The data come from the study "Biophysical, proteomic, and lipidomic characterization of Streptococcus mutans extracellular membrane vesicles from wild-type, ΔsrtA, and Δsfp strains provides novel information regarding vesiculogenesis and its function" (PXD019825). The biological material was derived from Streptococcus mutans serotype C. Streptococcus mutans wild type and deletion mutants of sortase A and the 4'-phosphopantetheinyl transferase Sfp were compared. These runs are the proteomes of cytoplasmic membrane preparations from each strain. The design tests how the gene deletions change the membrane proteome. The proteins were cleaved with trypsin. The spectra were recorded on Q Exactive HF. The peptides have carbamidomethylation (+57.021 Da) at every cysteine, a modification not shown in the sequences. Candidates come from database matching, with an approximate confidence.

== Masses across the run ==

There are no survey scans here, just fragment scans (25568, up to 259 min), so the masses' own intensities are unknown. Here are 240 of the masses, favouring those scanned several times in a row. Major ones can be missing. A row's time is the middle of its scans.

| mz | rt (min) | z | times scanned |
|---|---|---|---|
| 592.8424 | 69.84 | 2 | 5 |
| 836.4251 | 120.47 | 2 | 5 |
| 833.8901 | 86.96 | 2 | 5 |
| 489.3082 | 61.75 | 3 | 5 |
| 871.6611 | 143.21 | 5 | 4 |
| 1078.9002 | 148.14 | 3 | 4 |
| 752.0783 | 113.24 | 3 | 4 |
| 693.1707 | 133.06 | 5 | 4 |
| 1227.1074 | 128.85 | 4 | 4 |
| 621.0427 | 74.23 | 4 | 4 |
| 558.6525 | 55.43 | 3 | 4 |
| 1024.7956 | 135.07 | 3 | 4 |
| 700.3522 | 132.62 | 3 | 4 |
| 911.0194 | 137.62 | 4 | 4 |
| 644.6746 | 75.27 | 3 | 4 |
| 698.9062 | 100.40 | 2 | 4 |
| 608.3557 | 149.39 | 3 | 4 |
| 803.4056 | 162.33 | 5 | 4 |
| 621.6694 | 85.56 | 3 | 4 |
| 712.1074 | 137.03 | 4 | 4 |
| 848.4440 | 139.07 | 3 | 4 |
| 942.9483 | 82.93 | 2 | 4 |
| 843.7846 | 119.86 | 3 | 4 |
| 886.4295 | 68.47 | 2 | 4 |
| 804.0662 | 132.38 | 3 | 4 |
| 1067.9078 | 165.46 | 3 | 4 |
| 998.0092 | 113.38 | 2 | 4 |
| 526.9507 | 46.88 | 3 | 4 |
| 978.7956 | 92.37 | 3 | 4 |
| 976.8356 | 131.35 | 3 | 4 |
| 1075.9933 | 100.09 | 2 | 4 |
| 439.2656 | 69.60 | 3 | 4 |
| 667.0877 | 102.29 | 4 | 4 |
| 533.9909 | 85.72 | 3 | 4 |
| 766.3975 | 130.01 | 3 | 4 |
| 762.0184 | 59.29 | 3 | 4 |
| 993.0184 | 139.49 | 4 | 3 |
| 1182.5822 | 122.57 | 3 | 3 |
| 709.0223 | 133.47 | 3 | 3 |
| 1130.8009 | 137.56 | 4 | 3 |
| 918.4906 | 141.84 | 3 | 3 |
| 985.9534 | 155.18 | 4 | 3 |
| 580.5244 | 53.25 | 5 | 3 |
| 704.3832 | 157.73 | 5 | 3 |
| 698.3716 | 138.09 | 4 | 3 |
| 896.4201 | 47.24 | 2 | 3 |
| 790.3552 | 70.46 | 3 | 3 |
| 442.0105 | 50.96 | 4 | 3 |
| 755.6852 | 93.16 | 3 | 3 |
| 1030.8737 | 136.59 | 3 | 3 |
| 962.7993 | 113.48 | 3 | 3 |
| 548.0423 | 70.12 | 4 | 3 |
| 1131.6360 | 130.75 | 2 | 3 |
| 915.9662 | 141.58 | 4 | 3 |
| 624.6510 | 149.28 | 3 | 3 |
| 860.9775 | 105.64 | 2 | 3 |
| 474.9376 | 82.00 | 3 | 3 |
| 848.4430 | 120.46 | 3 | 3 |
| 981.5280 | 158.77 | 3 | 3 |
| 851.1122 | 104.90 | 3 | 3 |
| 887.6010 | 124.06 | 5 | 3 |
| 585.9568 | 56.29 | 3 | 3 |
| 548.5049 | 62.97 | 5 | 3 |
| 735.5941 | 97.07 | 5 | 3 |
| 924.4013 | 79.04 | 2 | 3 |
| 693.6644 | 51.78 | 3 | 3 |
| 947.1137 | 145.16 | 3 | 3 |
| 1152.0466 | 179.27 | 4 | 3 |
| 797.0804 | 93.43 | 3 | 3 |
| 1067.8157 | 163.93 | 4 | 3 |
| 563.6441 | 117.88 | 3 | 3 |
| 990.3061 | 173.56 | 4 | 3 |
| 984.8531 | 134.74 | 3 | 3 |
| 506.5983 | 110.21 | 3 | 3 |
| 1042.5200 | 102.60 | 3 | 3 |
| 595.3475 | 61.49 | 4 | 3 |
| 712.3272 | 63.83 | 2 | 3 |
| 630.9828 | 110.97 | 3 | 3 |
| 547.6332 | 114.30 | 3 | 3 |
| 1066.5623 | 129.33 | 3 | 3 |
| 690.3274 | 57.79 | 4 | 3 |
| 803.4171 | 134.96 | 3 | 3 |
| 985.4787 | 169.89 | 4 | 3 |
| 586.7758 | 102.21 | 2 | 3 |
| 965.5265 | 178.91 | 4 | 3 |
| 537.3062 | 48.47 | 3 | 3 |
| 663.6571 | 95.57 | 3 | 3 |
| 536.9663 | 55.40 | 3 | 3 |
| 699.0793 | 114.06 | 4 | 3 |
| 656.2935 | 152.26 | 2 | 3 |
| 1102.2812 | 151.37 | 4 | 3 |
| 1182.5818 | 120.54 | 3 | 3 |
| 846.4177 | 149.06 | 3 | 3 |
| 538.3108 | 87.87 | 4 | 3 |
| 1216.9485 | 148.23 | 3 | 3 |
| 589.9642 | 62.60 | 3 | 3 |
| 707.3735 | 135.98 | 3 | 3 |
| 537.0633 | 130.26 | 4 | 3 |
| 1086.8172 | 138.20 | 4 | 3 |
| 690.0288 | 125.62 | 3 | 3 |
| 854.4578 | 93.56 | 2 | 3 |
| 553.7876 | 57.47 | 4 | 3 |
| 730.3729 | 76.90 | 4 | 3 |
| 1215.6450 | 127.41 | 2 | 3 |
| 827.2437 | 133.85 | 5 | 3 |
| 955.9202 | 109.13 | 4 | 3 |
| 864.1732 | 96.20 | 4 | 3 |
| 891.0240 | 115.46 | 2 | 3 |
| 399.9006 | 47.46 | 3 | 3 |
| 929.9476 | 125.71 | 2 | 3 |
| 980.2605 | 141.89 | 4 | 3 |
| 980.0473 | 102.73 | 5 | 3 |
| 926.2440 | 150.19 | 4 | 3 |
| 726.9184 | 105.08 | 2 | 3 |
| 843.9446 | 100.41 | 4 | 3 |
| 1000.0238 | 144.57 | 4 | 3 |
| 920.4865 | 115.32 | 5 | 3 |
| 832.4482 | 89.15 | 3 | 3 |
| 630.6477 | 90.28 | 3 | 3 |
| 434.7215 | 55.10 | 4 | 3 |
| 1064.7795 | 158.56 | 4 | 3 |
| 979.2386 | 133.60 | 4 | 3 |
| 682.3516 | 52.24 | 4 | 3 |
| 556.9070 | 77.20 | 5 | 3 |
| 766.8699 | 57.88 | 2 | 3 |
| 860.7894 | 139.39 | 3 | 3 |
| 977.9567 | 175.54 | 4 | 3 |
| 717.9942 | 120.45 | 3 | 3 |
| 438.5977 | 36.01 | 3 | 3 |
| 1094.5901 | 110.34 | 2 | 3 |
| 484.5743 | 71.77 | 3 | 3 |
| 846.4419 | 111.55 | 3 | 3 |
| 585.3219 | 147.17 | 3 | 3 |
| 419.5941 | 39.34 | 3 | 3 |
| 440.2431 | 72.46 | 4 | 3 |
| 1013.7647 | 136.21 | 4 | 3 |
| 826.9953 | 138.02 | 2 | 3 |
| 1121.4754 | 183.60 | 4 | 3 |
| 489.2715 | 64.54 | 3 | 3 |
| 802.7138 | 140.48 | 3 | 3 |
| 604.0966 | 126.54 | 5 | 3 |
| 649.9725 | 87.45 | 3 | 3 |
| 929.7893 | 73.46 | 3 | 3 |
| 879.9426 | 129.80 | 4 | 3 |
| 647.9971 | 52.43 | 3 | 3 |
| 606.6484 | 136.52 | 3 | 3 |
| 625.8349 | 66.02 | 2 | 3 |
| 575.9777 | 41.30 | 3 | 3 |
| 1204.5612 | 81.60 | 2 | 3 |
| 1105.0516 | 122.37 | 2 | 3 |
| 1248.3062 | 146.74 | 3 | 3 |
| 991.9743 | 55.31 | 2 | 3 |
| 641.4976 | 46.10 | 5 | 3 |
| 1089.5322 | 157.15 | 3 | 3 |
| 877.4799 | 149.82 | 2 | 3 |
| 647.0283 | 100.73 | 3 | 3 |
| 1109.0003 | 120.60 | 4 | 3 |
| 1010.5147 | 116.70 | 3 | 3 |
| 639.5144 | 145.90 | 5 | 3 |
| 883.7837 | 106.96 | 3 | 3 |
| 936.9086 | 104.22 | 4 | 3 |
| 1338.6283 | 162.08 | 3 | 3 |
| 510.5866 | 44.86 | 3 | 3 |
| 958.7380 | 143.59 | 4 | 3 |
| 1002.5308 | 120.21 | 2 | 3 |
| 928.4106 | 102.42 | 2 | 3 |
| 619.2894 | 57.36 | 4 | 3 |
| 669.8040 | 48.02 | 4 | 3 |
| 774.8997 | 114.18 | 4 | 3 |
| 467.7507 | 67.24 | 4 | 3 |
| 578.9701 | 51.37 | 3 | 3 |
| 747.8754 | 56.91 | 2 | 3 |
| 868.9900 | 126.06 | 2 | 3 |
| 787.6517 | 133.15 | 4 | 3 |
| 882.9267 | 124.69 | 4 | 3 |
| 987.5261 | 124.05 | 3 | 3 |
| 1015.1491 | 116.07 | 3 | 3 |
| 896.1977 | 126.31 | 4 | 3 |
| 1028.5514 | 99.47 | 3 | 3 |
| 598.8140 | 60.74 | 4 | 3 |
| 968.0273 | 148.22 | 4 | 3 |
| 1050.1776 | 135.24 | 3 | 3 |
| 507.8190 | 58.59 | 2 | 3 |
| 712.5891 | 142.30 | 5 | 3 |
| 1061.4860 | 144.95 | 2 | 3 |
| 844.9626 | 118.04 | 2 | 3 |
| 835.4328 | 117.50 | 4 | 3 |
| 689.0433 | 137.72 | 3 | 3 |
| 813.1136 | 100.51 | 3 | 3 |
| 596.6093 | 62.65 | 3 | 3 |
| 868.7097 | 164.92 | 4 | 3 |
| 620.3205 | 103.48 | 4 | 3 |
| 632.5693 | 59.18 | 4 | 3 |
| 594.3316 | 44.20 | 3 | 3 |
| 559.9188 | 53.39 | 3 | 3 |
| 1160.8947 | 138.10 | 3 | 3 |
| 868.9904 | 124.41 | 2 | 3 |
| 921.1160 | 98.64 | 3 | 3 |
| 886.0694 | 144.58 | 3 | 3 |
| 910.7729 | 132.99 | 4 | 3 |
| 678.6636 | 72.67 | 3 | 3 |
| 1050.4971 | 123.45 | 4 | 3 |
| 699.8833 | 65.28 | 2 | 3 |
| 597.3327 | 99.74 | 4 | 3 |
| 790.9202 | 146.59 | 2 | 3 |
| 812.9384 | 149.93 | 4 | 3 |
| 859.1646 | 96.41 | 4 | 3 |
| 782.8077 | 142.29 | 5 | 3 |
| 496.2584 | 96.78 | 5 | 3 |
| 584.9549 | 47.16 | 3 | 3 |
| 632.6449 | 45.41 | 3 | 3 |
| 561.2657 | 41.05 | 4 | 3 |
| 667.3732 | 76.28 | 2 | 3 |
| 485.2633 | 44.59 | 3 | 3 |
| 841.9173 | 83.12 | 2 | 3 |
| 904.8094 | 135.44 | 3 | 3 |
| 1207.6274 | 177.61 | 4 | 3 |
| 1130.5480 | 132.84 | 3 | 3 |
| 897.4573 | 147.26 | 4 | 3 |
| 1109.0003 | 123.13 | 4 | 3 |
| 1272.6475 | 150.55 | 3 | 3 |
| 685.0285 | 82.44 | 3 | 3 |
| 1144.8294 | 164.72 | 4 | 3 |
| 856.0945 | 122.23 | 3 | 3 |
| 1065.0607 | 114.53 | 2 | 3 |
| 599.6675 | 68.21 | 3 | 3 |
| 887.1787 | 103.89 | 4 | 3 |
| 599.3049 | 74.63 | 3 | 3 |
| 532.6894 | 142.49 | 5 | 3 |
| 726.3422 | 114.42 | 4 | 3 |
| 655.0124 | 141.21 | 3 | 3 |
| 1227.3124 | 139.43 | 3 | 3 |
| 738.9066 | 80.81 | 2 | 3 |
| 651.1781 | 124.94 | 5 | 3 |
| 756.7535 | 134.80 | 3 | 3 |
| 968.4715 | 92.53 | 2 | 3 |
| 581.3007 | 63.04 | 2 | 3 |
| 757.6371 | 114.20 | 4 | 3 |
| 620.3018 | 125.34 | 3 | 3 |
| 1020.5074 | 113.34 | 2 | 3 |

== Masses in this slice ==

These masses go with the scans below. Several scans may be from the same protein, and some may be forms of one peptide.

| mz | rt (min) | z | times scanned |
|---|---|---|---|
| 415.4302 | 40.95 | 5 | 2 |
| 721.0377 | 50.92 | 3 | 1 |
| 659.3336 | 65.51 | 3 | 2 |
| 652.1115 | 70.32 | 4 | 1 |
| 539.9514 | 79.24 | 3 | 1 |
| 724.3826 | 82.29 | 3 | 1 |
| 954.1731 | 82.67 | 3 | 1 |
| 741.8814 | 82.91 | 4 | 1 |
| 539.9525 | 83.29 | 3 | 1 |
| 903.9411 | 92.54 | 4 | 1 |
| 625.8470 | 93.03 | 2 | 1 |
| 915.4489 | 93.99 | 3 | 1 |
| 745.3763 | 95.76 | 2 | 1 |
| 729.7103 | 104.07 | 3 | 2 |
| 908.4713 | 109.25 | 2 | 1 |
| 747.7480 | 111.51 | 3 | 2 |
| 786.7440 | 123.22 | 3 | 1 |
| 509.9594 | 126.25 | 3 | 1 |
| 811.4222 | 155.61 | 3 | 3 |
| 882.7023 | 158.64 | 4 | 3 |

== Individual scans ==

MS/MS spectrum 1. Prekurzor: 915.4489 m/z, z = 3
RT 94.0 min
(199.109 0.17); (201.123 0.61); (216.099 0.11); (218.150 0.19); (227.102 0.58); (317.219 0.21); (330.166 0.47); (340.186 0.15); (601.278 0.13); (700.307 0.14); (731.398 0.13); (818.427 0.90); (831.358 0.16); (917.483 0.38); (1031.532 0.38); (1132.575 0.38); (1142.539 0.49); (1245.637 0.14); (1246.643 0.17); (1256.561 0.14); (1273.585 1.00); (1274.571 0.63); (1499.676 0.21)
Peaks accounted for: b11 = 1273.585, y8 = 818.427, b2 = 201.123, int PE = 227.102, b10 = 1142.539, b3 = 330.166, y9 = 917.483, y10 = 1031.532, y11 = 1132.575, b13 = 1499.676, y3 = 317.219, y2 = 218.150, int PE-CO = 199.109, int PEL = 340.186, b11-NH3 = 1256.561, y7 = 731.398, int TN = 216.099
Peptide call: SLEIGVYHNEMPELTNVSDDALVAK
ID confidence: 99%
From: Carbamoyl phosphate synthase large chain (carB, Q8DUP3)

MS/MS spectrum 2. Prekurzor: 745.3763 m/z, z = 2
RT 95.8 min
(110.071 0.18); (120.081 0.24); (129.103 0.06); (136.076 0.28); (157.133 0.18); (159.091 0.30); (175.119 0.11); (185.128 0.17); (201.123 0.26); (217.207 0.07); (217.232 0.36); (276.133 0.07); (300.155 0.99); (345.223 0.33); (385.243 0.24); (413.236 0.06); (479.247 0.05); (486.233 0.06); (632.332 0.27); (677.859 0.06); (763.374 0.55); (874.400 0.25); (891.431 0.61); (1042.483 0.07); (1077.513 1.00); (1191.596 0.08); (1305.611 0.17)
Peaks accounted for: y9 = 1077.513, b3 = 300.155, y8 = 891.431, y7 = 763.374, y3 = 345.223, imm W = 159.091, y6 = 632.332, y8-NH3 = 874.400, a4 = 385.243, a2 = 157.133, b2 = 185.128, y11 = 1305.611, y1 = 175.119, int ADIW = 486.233, b4 = 413.236
Peptide call: IADIWQMTADAVR
ID confidence: 99%
From: Carbamoyl phosphate synthase large chain (carB, Q8DUP3)

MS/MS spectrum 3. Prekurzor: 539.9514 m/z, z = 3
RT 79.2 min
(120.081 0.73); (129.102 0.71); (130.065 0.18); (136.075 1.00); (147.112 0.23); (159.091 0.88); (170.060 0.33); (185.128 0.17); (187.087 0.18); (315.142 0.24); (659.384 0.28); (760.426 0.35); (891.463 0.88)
Compared with scan 2, the neutral mass is about 128.09 Da heavier. The peaks in common include that scan's b2. Shifted by that mass: that scan's y6 to 760.426 (y7 here), y7 to 891.463 (y8 here).
Peaks accounted for: imm W = 159.091, y8 = 891.463, y1-H2O = 129.102, y7 = 760.426, y6 = 659.384, int WQ = 315.142, y1 = 147.112, b2 = 185.128
Peptide call: IADIWQMTADAVRK
ID confidence: 90%
From: Carbamoyl phosphate synthase large chain (carB, Q8DUP3)

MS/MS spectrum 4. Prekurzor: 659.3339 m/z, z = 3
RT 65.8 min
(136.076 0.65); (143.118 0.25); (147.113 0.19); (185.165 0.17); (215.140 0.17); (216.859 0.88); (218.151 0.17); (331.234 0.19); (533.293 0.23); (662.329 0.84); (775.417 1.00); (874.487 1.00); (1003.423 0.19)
Peaks accounted for: y8 = 874.487, y7 = 775.417, y6 = 662.329, a2 = 143.118, y5 = 533.293, y1 = 147.113, b10 = 1003.423, y3 = 331.234, y2 = 218.151, int IT = 215.140
Peptide call: GITSQTADNDVVIESDLAK
ID confidence: 90%
From: ABC transporter permease (IGS65_002785, A0AAX1K4W8)

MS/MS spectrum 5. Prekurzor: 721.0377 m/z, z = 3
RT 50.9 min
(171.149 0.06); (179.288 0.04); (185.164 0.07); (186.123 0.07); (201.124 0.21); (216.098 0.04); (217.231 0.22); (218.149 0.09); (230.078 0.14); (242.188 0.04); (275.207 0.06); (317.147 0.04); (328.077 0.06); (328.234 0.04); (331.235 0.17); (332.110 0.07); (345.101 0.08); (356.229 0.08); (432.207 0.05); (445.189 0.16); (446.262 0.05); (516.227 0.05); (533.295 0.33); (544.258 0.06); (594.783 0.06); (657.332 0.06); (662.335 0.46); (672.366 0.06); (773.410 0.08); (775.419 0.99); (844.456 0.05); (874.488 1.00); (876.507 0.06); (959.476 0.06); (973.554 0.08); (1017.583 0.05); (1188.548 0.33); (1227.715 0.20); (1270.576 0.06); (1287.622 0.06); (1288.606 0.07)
Compared with scan 4, this peptide measures about 185.11 Da heavier. Recurring here: that scan's y2, y3, y5, y6, y7 and y8. Moved by the same mass: scan 4's b10 to 1188.548 (b12 here).
Peaks accounted for: y8 = 874.488, y7 = 775.419, y6 = 662.335, b12 = 1188.548, y5 = 533.295, y2-NH3 = 201.124, y3 = 331.235, int DN = 230.078, y2 = 218.149, y9 = 973.554, b8 = 773.410, b4 = 356.229, int DND = 345.101, b2 = 186.123, int ESD = 332.110, b10 = 959.476, b12++ = 594.783, b13 = 1287.622, b7 = 672.366, b13-NH3 = 1270.576, b9 = 844.456, y4 = 446.262, a4 = 328.234, int SQ = 216.098, int TSQ = 317.147
Peptide call: GKGITSQTADNDVVIESDLAK
ID confidence: 99%
From: ABC transporter permease (IGS65_002785, A0AAX1K4W8)

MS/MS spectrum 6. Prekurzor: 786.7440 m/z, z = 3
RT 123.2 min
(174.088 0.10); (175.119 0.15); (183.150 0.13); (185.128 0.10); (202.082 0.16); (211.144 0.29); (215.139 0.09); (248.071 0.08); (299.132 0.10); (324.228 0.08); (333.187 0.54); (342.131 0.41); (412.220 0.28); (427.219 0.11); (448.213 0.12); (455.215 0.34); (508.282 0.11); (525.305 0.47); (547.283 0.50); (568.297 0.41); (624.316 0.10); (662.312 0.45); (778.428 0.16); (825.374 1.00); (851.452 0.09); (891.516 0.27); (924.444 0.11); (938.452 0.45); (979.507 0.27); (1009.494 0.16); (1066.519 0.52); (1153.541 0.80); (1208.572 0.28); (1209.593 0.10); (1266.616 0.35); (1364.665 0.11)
Peaks accounted for: y7 = 825.374, y11 = 1153.541, y3 = 333.187, y10 = 1066.519, y5 = 547.283, b5 = 525.305, y6 = 662.312, y8 = 938.452, int PEDII = 568.297, int PED = 342.131, y12 = 1266.616, int IPED = 455.215, int PL = 211.144, b4 = 412.220, b9 = 979.507, b2 = 202.082, y9 = 1009.494, y1 = 175.119, int PL-CO = 183.150, y4 = 448.213, b5-NH3 = 508.282, int AI = 185.128, a2 = 174.088, b3 = 299.132, int PLI = 324.228
Peptide call: NSPLIPEDIIISGAIYDVDTGR
ID confidence: 99%
From: carbonic anhydrase (IGS65_006230, A0AAX1K1F6)

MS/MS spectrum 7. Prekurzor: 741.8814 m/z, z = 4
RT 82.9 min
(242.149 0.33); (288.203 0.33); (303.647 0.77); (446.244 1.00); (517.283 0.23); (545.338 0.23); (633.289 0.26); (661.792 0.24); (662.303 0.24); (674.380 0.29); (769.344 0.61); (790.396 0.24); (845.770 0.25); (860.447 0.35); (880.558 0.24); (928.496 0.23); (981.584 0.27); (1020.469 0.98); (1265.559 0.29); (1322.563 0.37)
Peaks accounted for: y8 = 1020.469, y15++ = 769.344, y12 = 1322.563, y7 = 860.447, y2 = 288.203, y11 = 1265.559, y5 = 674.380, y11++ = 633.289, y12++ = 661.792, y4 = 545.338
Peptide call: IGYPVIVRPAFTLGGTGGGMCADEKELR
ID confidence: 90%
From: Carbamoyl phosphate synthase large chain (carB, Q8DUP3)

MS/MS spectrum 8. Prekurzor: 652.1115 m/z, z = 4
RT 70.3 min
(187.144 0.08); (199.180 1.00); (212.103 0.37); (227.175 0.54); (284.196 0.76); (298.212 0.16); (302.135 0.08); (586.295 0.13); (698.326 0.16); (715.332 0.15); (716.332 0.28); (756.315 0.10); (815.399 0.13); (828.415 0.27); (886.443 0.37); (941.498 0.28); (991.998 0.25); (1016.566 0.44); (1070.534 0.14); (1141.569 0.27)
Peaks accounted for: a2 = 199.180, int IAV = 284.196, b2 = 227.175, y9 = 1016.566, y16++ = 886.443, int PN = 212.103, y18++ = 991.998, b3 = 298.212
Peptide call: IIAVLIPNPEDKDGNPPKEAYALK
ID confidence: 60%
Other possibilities: anything else (40%)
From: Peptide deformylase (def, Q8DWC2), if the peptide is right
Likely also present: TLNHSYVNSSDFTAELLEHTNSK (4+), giving y5 = 586.295, y6 = 715.332, b6 = 716.332, b7 = 815.399, y7 = 828.415, y8 = 941.498

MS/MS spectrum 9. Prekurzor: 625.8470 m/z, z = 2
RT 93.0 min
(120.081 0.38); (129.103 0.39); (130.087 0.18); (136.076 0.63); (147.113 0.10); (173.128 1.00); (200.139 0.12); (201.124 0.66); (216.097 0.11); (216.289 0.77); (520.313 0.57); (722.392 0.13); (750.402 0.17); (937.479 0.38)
Peaks accounted for: a2 = 173.128, b2 = 201.124, imm Y = 136.076, y4 = 520.313, y1-H2O = 129.103, y8 = 937.479, y1-NH3 = 130.087, y6 = 722.392, int SQ = 216.097, y1 = 147.113
Peptide call: SLLSQMAPYLK
ID confidence: 99%
From: ABC transporter ATP-binding protein (IGS65_003580, A0AAX1K4F0)

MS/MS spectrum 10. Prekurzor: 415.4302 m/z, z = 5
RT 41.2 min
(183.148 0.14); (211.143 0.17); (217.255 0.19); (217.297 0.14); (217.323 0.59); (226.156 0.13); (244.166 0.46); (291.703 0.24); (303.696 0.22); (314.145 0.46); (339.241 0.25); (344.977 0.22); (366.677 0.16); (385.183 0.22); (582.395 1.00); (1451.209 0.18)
Peaks accounted for: y5 = 582.395, b3 = 314.145, y2 = 244.166, int PLK = 339.241, y5++ = 291.703, b4 = 385.183, int LP = 211.143, int LP-CO = 183.148, y2-H2O = 226.156
Peptide call: ANQAYVDLHGTAHLPLKPK
ID confidence: 60%
Other possibilities: anything else (40%)
From: carbonic anhydrase (IGS65_006230, A0AAX1K1F6), if the peptide is right

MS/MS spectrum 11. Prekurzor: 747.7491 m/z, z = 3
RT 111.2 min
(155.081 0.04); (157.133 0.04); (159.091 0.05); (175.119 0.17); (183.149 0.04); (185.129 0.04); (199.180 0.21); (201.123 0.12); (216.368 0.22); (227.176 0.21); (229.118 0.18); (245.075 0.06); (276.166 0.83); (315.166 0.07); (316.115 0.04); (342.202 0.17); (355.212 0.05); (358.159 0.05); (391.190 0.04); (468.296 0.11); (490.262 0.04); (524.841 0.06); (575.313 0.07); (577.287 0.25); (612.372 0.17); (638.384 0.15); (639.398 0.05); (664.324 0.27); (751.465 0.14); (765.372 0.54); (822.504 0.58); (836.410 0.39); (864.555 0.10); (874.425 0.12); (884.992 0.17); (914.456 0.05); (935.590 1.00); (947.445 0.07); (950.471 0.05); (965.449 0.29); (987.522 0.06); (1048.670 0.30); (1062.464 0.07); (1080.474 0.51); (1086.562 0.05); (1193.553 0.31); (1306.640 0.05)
Peaks accounted for: b9 = 935.590, y2 = 276.166, b8 = 822.504, y7 = 765.372, y10 = 1080.474, y8 = 836.410, y11 = 1193.553, b10 = 1048.670, y9 = 965.449, y6 = 664.324, y5 = 577.287, int LL = 227.176, int LL-CO = 199.180, int LD = 229.118, int ILD = 342.202, b6 = 612.372, y1 = 175.119, int LD-CO = 201.123, b9++ = 468.296, y9-H2O = 947.445, y10-H2O = 1062.464, int KDA = 315.166, b10++ = 524.841, int DE = 245.075, int LDE = 358.159, y12 = 1306.640, b7++ = 355.212, a2 = 157.133, y4 = 490.262, b2 = 185.129, y3 = 391.190, int DEA = 316.115
Peptide call: ALLKDAPLLILDEATSSVDTR
ID confidence: 99%
From: ABC transporter ATP-binding protein (IGS65_003580, A0AAX1K4F0)

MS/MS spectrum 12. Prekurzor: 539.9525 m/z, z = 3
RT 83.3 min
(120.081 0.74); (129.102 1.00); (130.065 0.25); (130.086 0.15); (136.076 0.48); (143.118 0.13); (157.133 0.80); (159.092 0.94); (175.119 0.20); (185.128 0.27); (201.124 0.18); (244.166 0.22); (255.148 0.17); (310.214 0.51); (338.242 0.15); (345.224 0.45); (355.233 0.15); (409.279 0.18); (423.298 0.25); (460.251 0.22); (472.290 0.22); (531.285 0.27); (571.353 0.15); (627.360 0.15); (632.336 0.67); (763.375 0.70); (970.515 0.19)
Against scan 2, the neutral mass is about 128.10 Da heavier. Shared peaks include that scan's y1, y3, y6 and y7.
Peaks accounted for: imm W = 159.092, y7 = 763.375, y6 = 632.336, y3 = 345.224, y5 = 531.285, y4 = 460.251, y1 = 175.119
Peptide call: KIADIWQMTADAVR
ID confidence: 90%
From: Carbamoyl phosphate synthase large chain (carB, Q8DUP3)

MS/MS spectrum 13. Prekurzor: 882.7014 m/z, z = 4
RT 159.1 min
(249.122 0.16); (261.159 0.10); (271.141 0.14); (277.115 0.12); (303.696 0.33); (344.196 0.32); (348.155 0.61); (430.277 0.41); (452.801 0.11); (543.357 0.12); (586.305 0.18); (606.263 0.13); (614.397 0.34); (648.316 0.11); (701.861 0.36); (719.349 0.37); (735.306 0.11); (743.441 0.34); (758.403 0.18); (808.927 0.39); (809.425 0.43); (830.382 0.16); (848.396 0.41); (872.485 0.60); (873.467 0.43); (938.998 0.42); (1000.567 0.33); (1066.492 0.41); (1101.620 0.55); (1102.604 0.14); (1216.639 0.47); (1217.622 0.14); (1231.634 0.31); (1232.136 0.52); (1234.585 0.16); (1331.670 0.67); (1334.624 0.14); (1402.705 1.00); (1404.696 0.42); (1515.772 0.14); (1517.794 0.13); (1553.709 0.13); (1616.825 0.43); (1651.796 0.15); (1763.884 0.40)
Peaks accounted for: y13 = 1402.705, y12 = 1331.670, b3 = 348.155, y8 = 872.485, y10 = 1101.620, y23++ isotope = 1232.136, y11 = 1216.639, y16-H2O++ = 873.467, y15 = 1616.825, y15++ isotope = 809.425, y17++ = 938.998, b9 = 1066.492, y4 = 430.277, y16 = 1763.884, y15++ = 808.927, y13++ = 701.861, y7 = 743.441, y6 = 614.397, y9 = 1000.567, y23++ = 1231.634, y14++ = 758.403, b11 = 1234.585, int FT = 249.122, b15 = 1651.796, y14 = 1515.772, int GNV = 271.141, int FE = 277.115, y5 = 543.357, int IF = 261.159
Peptide call: AFEASYFHLPAFGNVIFTIADDTKEEALALAR
ID confidence: 99%
From: Carbamoyl phosphate synthase large chain (carB, Q8DUP3)

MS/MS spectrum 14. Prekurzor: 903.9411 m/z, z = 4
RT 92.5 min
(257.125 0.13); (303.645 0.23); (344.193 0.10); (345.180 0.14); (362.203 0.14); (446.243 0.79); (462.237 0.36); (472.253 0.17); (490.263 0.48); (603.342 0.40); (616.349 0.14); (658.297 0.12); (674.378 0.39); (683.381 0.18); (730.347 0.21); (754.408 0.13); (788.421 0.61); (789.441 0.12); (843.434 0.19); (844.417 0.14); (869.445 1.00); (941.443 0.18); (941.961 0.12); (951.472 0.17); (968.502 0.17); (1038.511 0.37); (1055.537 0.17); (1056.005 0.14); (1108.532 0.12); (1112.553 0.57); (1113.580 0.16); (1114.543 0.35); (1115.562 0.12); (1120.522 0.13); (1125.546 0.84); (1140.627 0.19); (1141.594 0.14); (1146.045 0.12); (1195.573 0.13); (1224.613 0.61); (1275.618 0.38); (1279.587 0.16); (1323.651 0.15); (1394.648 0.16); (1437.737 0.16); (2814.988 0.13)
Peaks accounted for: b8 = 869.445, y10 = 1125.546, y7 = 788.421, y11 = 1224.613, b11 = 1112.553, y4 = 490.263, y5 = 603.342, y6 = 674.378, b12 = 1275.618, y9 = 1038.511, y17++ = 941.443, b6 = 683.381, y4-H2O = 472.253, y8 = 951.472, b10 = 1055.537, b9 = 968.502, y23++ = 1279.587, y13 = 1437.737, y3 = 362.203, y3-NH3 = 345.180, b7 = 754.408, y10-NH3 = 1108.532, y3-H2O = 344.193
Peptide call: KQQANLADVSGYVEEVYSGHNVVSSYNAIQQSK
ID confidence: 99%
From: ABC transporter ATP-binding protein (IGS65_003580, A0AAX1K4F0)

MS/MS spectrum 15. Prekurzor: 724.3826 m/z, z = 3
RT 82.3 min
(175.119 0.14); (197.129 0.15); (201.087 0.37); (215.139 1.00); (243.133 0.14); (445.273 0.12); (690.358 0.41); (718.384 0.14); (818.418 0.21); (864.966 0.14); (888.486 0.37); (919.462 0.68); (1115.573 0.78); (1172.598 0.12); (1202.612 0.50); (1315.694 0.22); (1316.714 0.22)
Peaks accounted for: a2 = 215.139, y9 = 1115.573, y7 = 919.462, y10 = 1202.612, y5 = 690.358, int AE = 201.087, y11 = 1315.694, y6 = 818.418, int PV = 197.129, y1 = 175.119, precursor-H2O+++ = 718.384, b2 = 243.133, y15++ = 864.966
Peptide call: EIAEN(+0.98)GLKLSPVTQCLIER
ID confidence: 90%
From: Carbamoyl phosphate synthase large chain (carB, Q8DUP3)

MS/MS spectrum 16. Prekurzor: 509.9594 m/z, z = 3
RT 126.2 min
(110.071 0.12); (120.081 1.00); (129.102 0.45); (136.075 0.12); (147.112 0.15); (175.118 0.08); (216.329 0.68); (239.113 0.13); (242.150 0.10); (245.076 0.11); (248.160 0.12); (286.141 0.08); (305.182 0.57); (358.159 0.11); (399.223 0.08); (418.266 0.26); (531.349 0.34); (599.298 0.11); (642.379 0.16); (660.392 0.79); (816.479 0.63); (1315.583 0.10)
Peaks accounted for: y6 = 660.392, y8 = 816.479, y3 = 305.182, y1-H2O = 129.102, y5 = 531.349, y4 = 418.266, y6-H2O = 642.379, y1 = 147.112, y2 = 248.160, b6 = 599.298, int DE = 245.076, int LDE = 358.159, b3 = 242.150, int GILD = 399.223, int GVE = 286.141
Peptide call: AGILDELGVELLGTK
ID confidence: 99%
From: Carbamoyl phosphate synthase large chain (carB, Q8DUP3)

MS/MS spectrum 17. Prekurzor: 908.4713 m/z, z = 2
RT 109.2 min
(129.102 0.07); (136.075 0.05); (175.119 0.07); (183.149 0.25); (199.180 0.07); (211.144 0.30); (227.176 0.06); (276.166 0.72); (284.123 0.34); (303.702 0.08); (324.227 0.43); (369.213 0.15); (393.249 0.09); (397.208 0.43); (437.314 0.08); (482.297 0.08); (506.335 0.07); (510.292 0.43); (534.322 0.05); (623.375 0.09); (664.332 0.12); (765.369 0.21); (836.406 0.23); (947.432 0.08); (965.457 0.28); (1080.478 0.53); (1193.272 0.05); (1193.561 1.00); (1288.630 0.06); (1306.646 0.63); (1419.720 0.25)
Compared with scan 11, the neutral mass is about 425.30 Da lighter. Shared peaks include that scan's y2, y6, y7, y8, y9, y10, y11 and y12. Shifted by that mass: that scan's b8 to 397.208 (b4 here), b9 to 510.292 (b5 here), b10 to 623.375 (b6 here).
Peaks accounted for: y11 = 1193.561, y2 = 276.166, y12 = 1306.646, y10 = 1080.478, b5 = 510.292, b4 = 397.208, int PLL = 324.227, b3 = 284.123, int PL = 211.144, y9 = 965.457, int PL-CO = 183.149, y13 = 1419.720, y8 = 836.406, y7 = 765.369, a4 = 369.213, y6 = 664.332, b6 = 623.375, a5 = 482.297, int PLLI = 437.314, y9-H2O = 947.432, y1 = 175.119, int LL-CO = 199.180, int LL = 227.176, y12-H2O = 1288.630
Peptide call: DAPLLILDEATSSVDTR
ID confidence: 99%
From: ABC transporter ATP-binding protein (IGS65_003580, A0AAX1K4F0)

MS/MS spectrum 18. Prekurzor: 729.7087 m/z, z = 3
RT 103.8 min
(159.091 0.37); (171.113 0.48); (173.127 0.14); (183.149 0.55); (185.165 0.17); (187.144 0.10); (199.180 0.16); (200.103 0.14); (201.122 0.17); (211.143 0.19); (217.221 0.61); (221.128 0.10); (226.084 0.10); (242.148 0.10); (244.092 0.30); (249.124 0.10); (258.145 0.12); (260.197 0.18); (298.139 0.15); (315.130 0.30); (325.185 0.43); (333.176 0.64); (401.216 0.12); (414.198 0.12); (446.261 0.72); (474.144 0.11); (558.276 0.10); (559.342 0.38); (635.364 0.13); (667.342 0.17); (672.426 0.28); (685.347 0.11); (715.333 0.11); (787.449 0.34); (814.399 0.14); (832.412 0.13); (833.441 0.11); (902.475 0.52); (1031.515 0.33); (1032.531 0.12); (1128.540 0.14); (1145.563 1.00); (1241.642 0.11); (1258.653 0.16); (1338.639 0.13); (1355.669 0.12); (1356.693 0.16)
Peaks accounted for: y10 = 1145.563, y4 = 446.261, y3 = 333.176, int PL-CO = 183.149, y8 = 902.475, b2 = 171.113, int PLN = 325.185, y5 = 559.342, y7 = 787.449, y9 = 1031.515, int QD = 244.092, int AQD = 315.130, y6 = 672.426, int PL = 211.143, b7-H2O = 667.342, int VT = 201.122, y11 = 1258.653, int VT-CO = 173.127, y10-NH3 = 1128.540, b8-H2O = 814.399, int AQ = 200.103, b8 = 832.412, int VAQD = 414.198, y2-H2O = 258.145, int NEDD = 474.144, b7 = 685.347, y11-NH3 = 1241.642, b3 = 242.148, int TF-CO = 221.128, int TF = 249.124
Peptide call: AVAQDVTFPLNEDDIILGEK
ID confidence: 99%
From: Peptide deformylase (def, Q8DWC2)

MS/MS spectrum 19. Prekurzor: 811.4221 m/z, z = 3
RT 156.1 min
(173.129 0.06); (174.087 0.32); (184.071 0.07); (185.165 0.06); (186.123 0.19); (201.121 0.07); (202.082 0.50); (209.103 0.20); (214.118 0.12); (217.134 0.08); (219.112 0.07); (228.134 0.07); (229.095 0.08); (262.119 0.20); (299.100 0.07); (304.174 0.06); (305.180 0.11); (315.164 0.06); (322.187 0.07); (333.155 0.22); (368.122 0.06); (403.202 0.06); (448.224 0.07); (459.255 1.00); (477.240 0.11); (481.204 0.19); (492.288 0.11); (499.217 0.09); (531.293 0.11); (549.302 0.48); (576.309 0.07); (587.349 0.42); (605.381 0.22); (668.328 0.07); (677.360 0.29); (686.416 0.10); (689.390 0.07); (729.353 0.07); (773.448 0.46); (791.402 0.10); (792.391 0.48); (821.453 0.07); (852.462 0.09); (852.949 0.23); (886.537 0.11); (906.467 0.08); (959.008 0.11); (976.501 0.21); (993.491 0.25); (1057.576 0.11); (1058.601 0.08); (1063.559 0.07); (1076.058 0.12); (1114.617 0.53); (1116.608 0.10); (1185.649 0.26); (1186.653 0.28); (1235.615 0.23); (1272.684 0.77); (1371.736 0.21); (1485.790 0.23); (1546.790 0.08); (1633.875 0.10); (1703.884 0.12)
Peaks accounted for: no ion series assigned
Peptide call: unknown

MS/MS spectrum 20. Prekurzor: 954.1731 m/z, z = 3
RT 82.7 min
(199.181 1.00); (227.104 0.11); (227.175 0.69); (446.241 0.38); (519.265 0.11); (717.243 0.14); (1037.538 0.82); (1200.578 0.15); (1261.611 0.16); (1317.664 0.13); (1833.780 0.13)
Peaks accounted for: a2 = 199.181, y9 = 1037.538, b2 = 227.175, y10 = 1200.578, y24++ = 1317.664, y9++ = 519.265
Peptide call: LILGSSLTELGYKDGLYPESQNVHVK
ID confidence: 60%
Other possibilities: anything else (40%)
From: Carbamoyl phosphate synthase large chain (carB, Q8DUP3), if the peptide is right

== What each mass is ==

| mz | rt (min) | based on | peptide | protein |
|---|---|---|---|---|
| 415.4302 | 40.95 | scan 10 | ANQAYVDLHGTAHLPLKPK (uncertain) | carbonic anhydrase (A0AAX1K1F6), if the peptide is right |
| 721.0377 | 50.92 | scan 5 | GKGITSQTADNDVVIESDLAK | ABC transporter permease (A0AAX1K4W8) |
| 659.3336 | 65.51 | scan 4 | GITSQTADNDVVIESDLAK | ABC transporter permease (A0AAX1K4W8) |
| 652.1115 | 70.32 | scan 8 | IIAVLIPNPEDKDGNPPKEAYALK (uncertain) | def, if the peptide is right |
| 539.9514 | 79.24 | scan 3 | IADIWQMTADAVRK | carB |
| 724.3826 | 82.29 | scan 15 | EIAEN(+0.98)GLKLSPVTQCLIER | carB |
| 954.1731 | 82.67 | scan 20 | LILGSSLTELGYKDGLYPESQNVHVK (uncertain) | carB, if the peptide is right |
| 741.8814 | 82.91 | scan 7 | IGYPVIVRPAFTLGGTGGGMCADEKELR | carB |
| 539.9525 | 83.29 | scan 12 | KIADIWQMTADAVR | carB |
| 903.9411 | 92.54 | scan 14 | KQQANLADVSGYVEEVYSGHNVVSSYNAIQQSK | ABC transporter ATP-binding protein (A0AAX1K4F0) |
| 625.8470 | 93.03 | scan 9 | SLLSQMAPYLK | ABC transporter ATP-binding protein (A0AAX1K4F0) |
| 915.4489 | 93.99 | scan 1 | SLEIGVYHNEMPELTNVSDDALVAK | carB |
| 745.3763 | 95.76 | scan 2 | IADIWQMTADAVR | carB |
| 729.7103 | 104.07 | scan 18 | AVAQDVTFPLNEDDIILGEK | def |
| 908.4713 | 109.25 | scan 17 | DAPLLILDEATSSVDTR | ABC transporter ATP-binding protein (A0AAX1K4F0) |
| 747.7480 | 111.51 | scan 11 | ALLKDAPLLILDEATSSVDTR | ABC transporter ATP-binding protein (A0AAX1K4F0) |
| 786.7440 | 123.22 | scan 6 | NSPLIPEDIIISGAIYDVDTGR | carbonic anhydrase (A0AAX1K1F6) |
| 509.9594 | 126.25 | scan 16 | AGILDELGVELLGTK | carB |
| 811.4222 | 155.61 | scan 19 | unknown | - |
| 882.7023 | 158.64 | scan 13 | AFEASYFHLPAFGNVIFTIADDTKEEALALAR | carB |

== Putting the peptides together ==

- Scans 1, 2, 3, 7, 12, 13, 15 and 16: 8 peptides of Carbamoyl phosphate synthase large chain (carB, Q8DUP3). These scans cover residues 105-119, 162-208, 399-423, 494-508 and 924-955 of its 1059 residues. Scan 20 may belong here too.
- Scans 4 and 5: 2 peptides of ABC transporter permease (IGS65_002785, A0AAX1K4W8). These scans cover residues 182-202 of its 502 residues.
- Scans 9, 11, 14 and 17: 4 peptides of ABC transporter ATP-binding protein (IGS65_003580, A0AAX1K4F0). These scans cover residues 7-17, 195-227 and 493-513 of its 584 residues.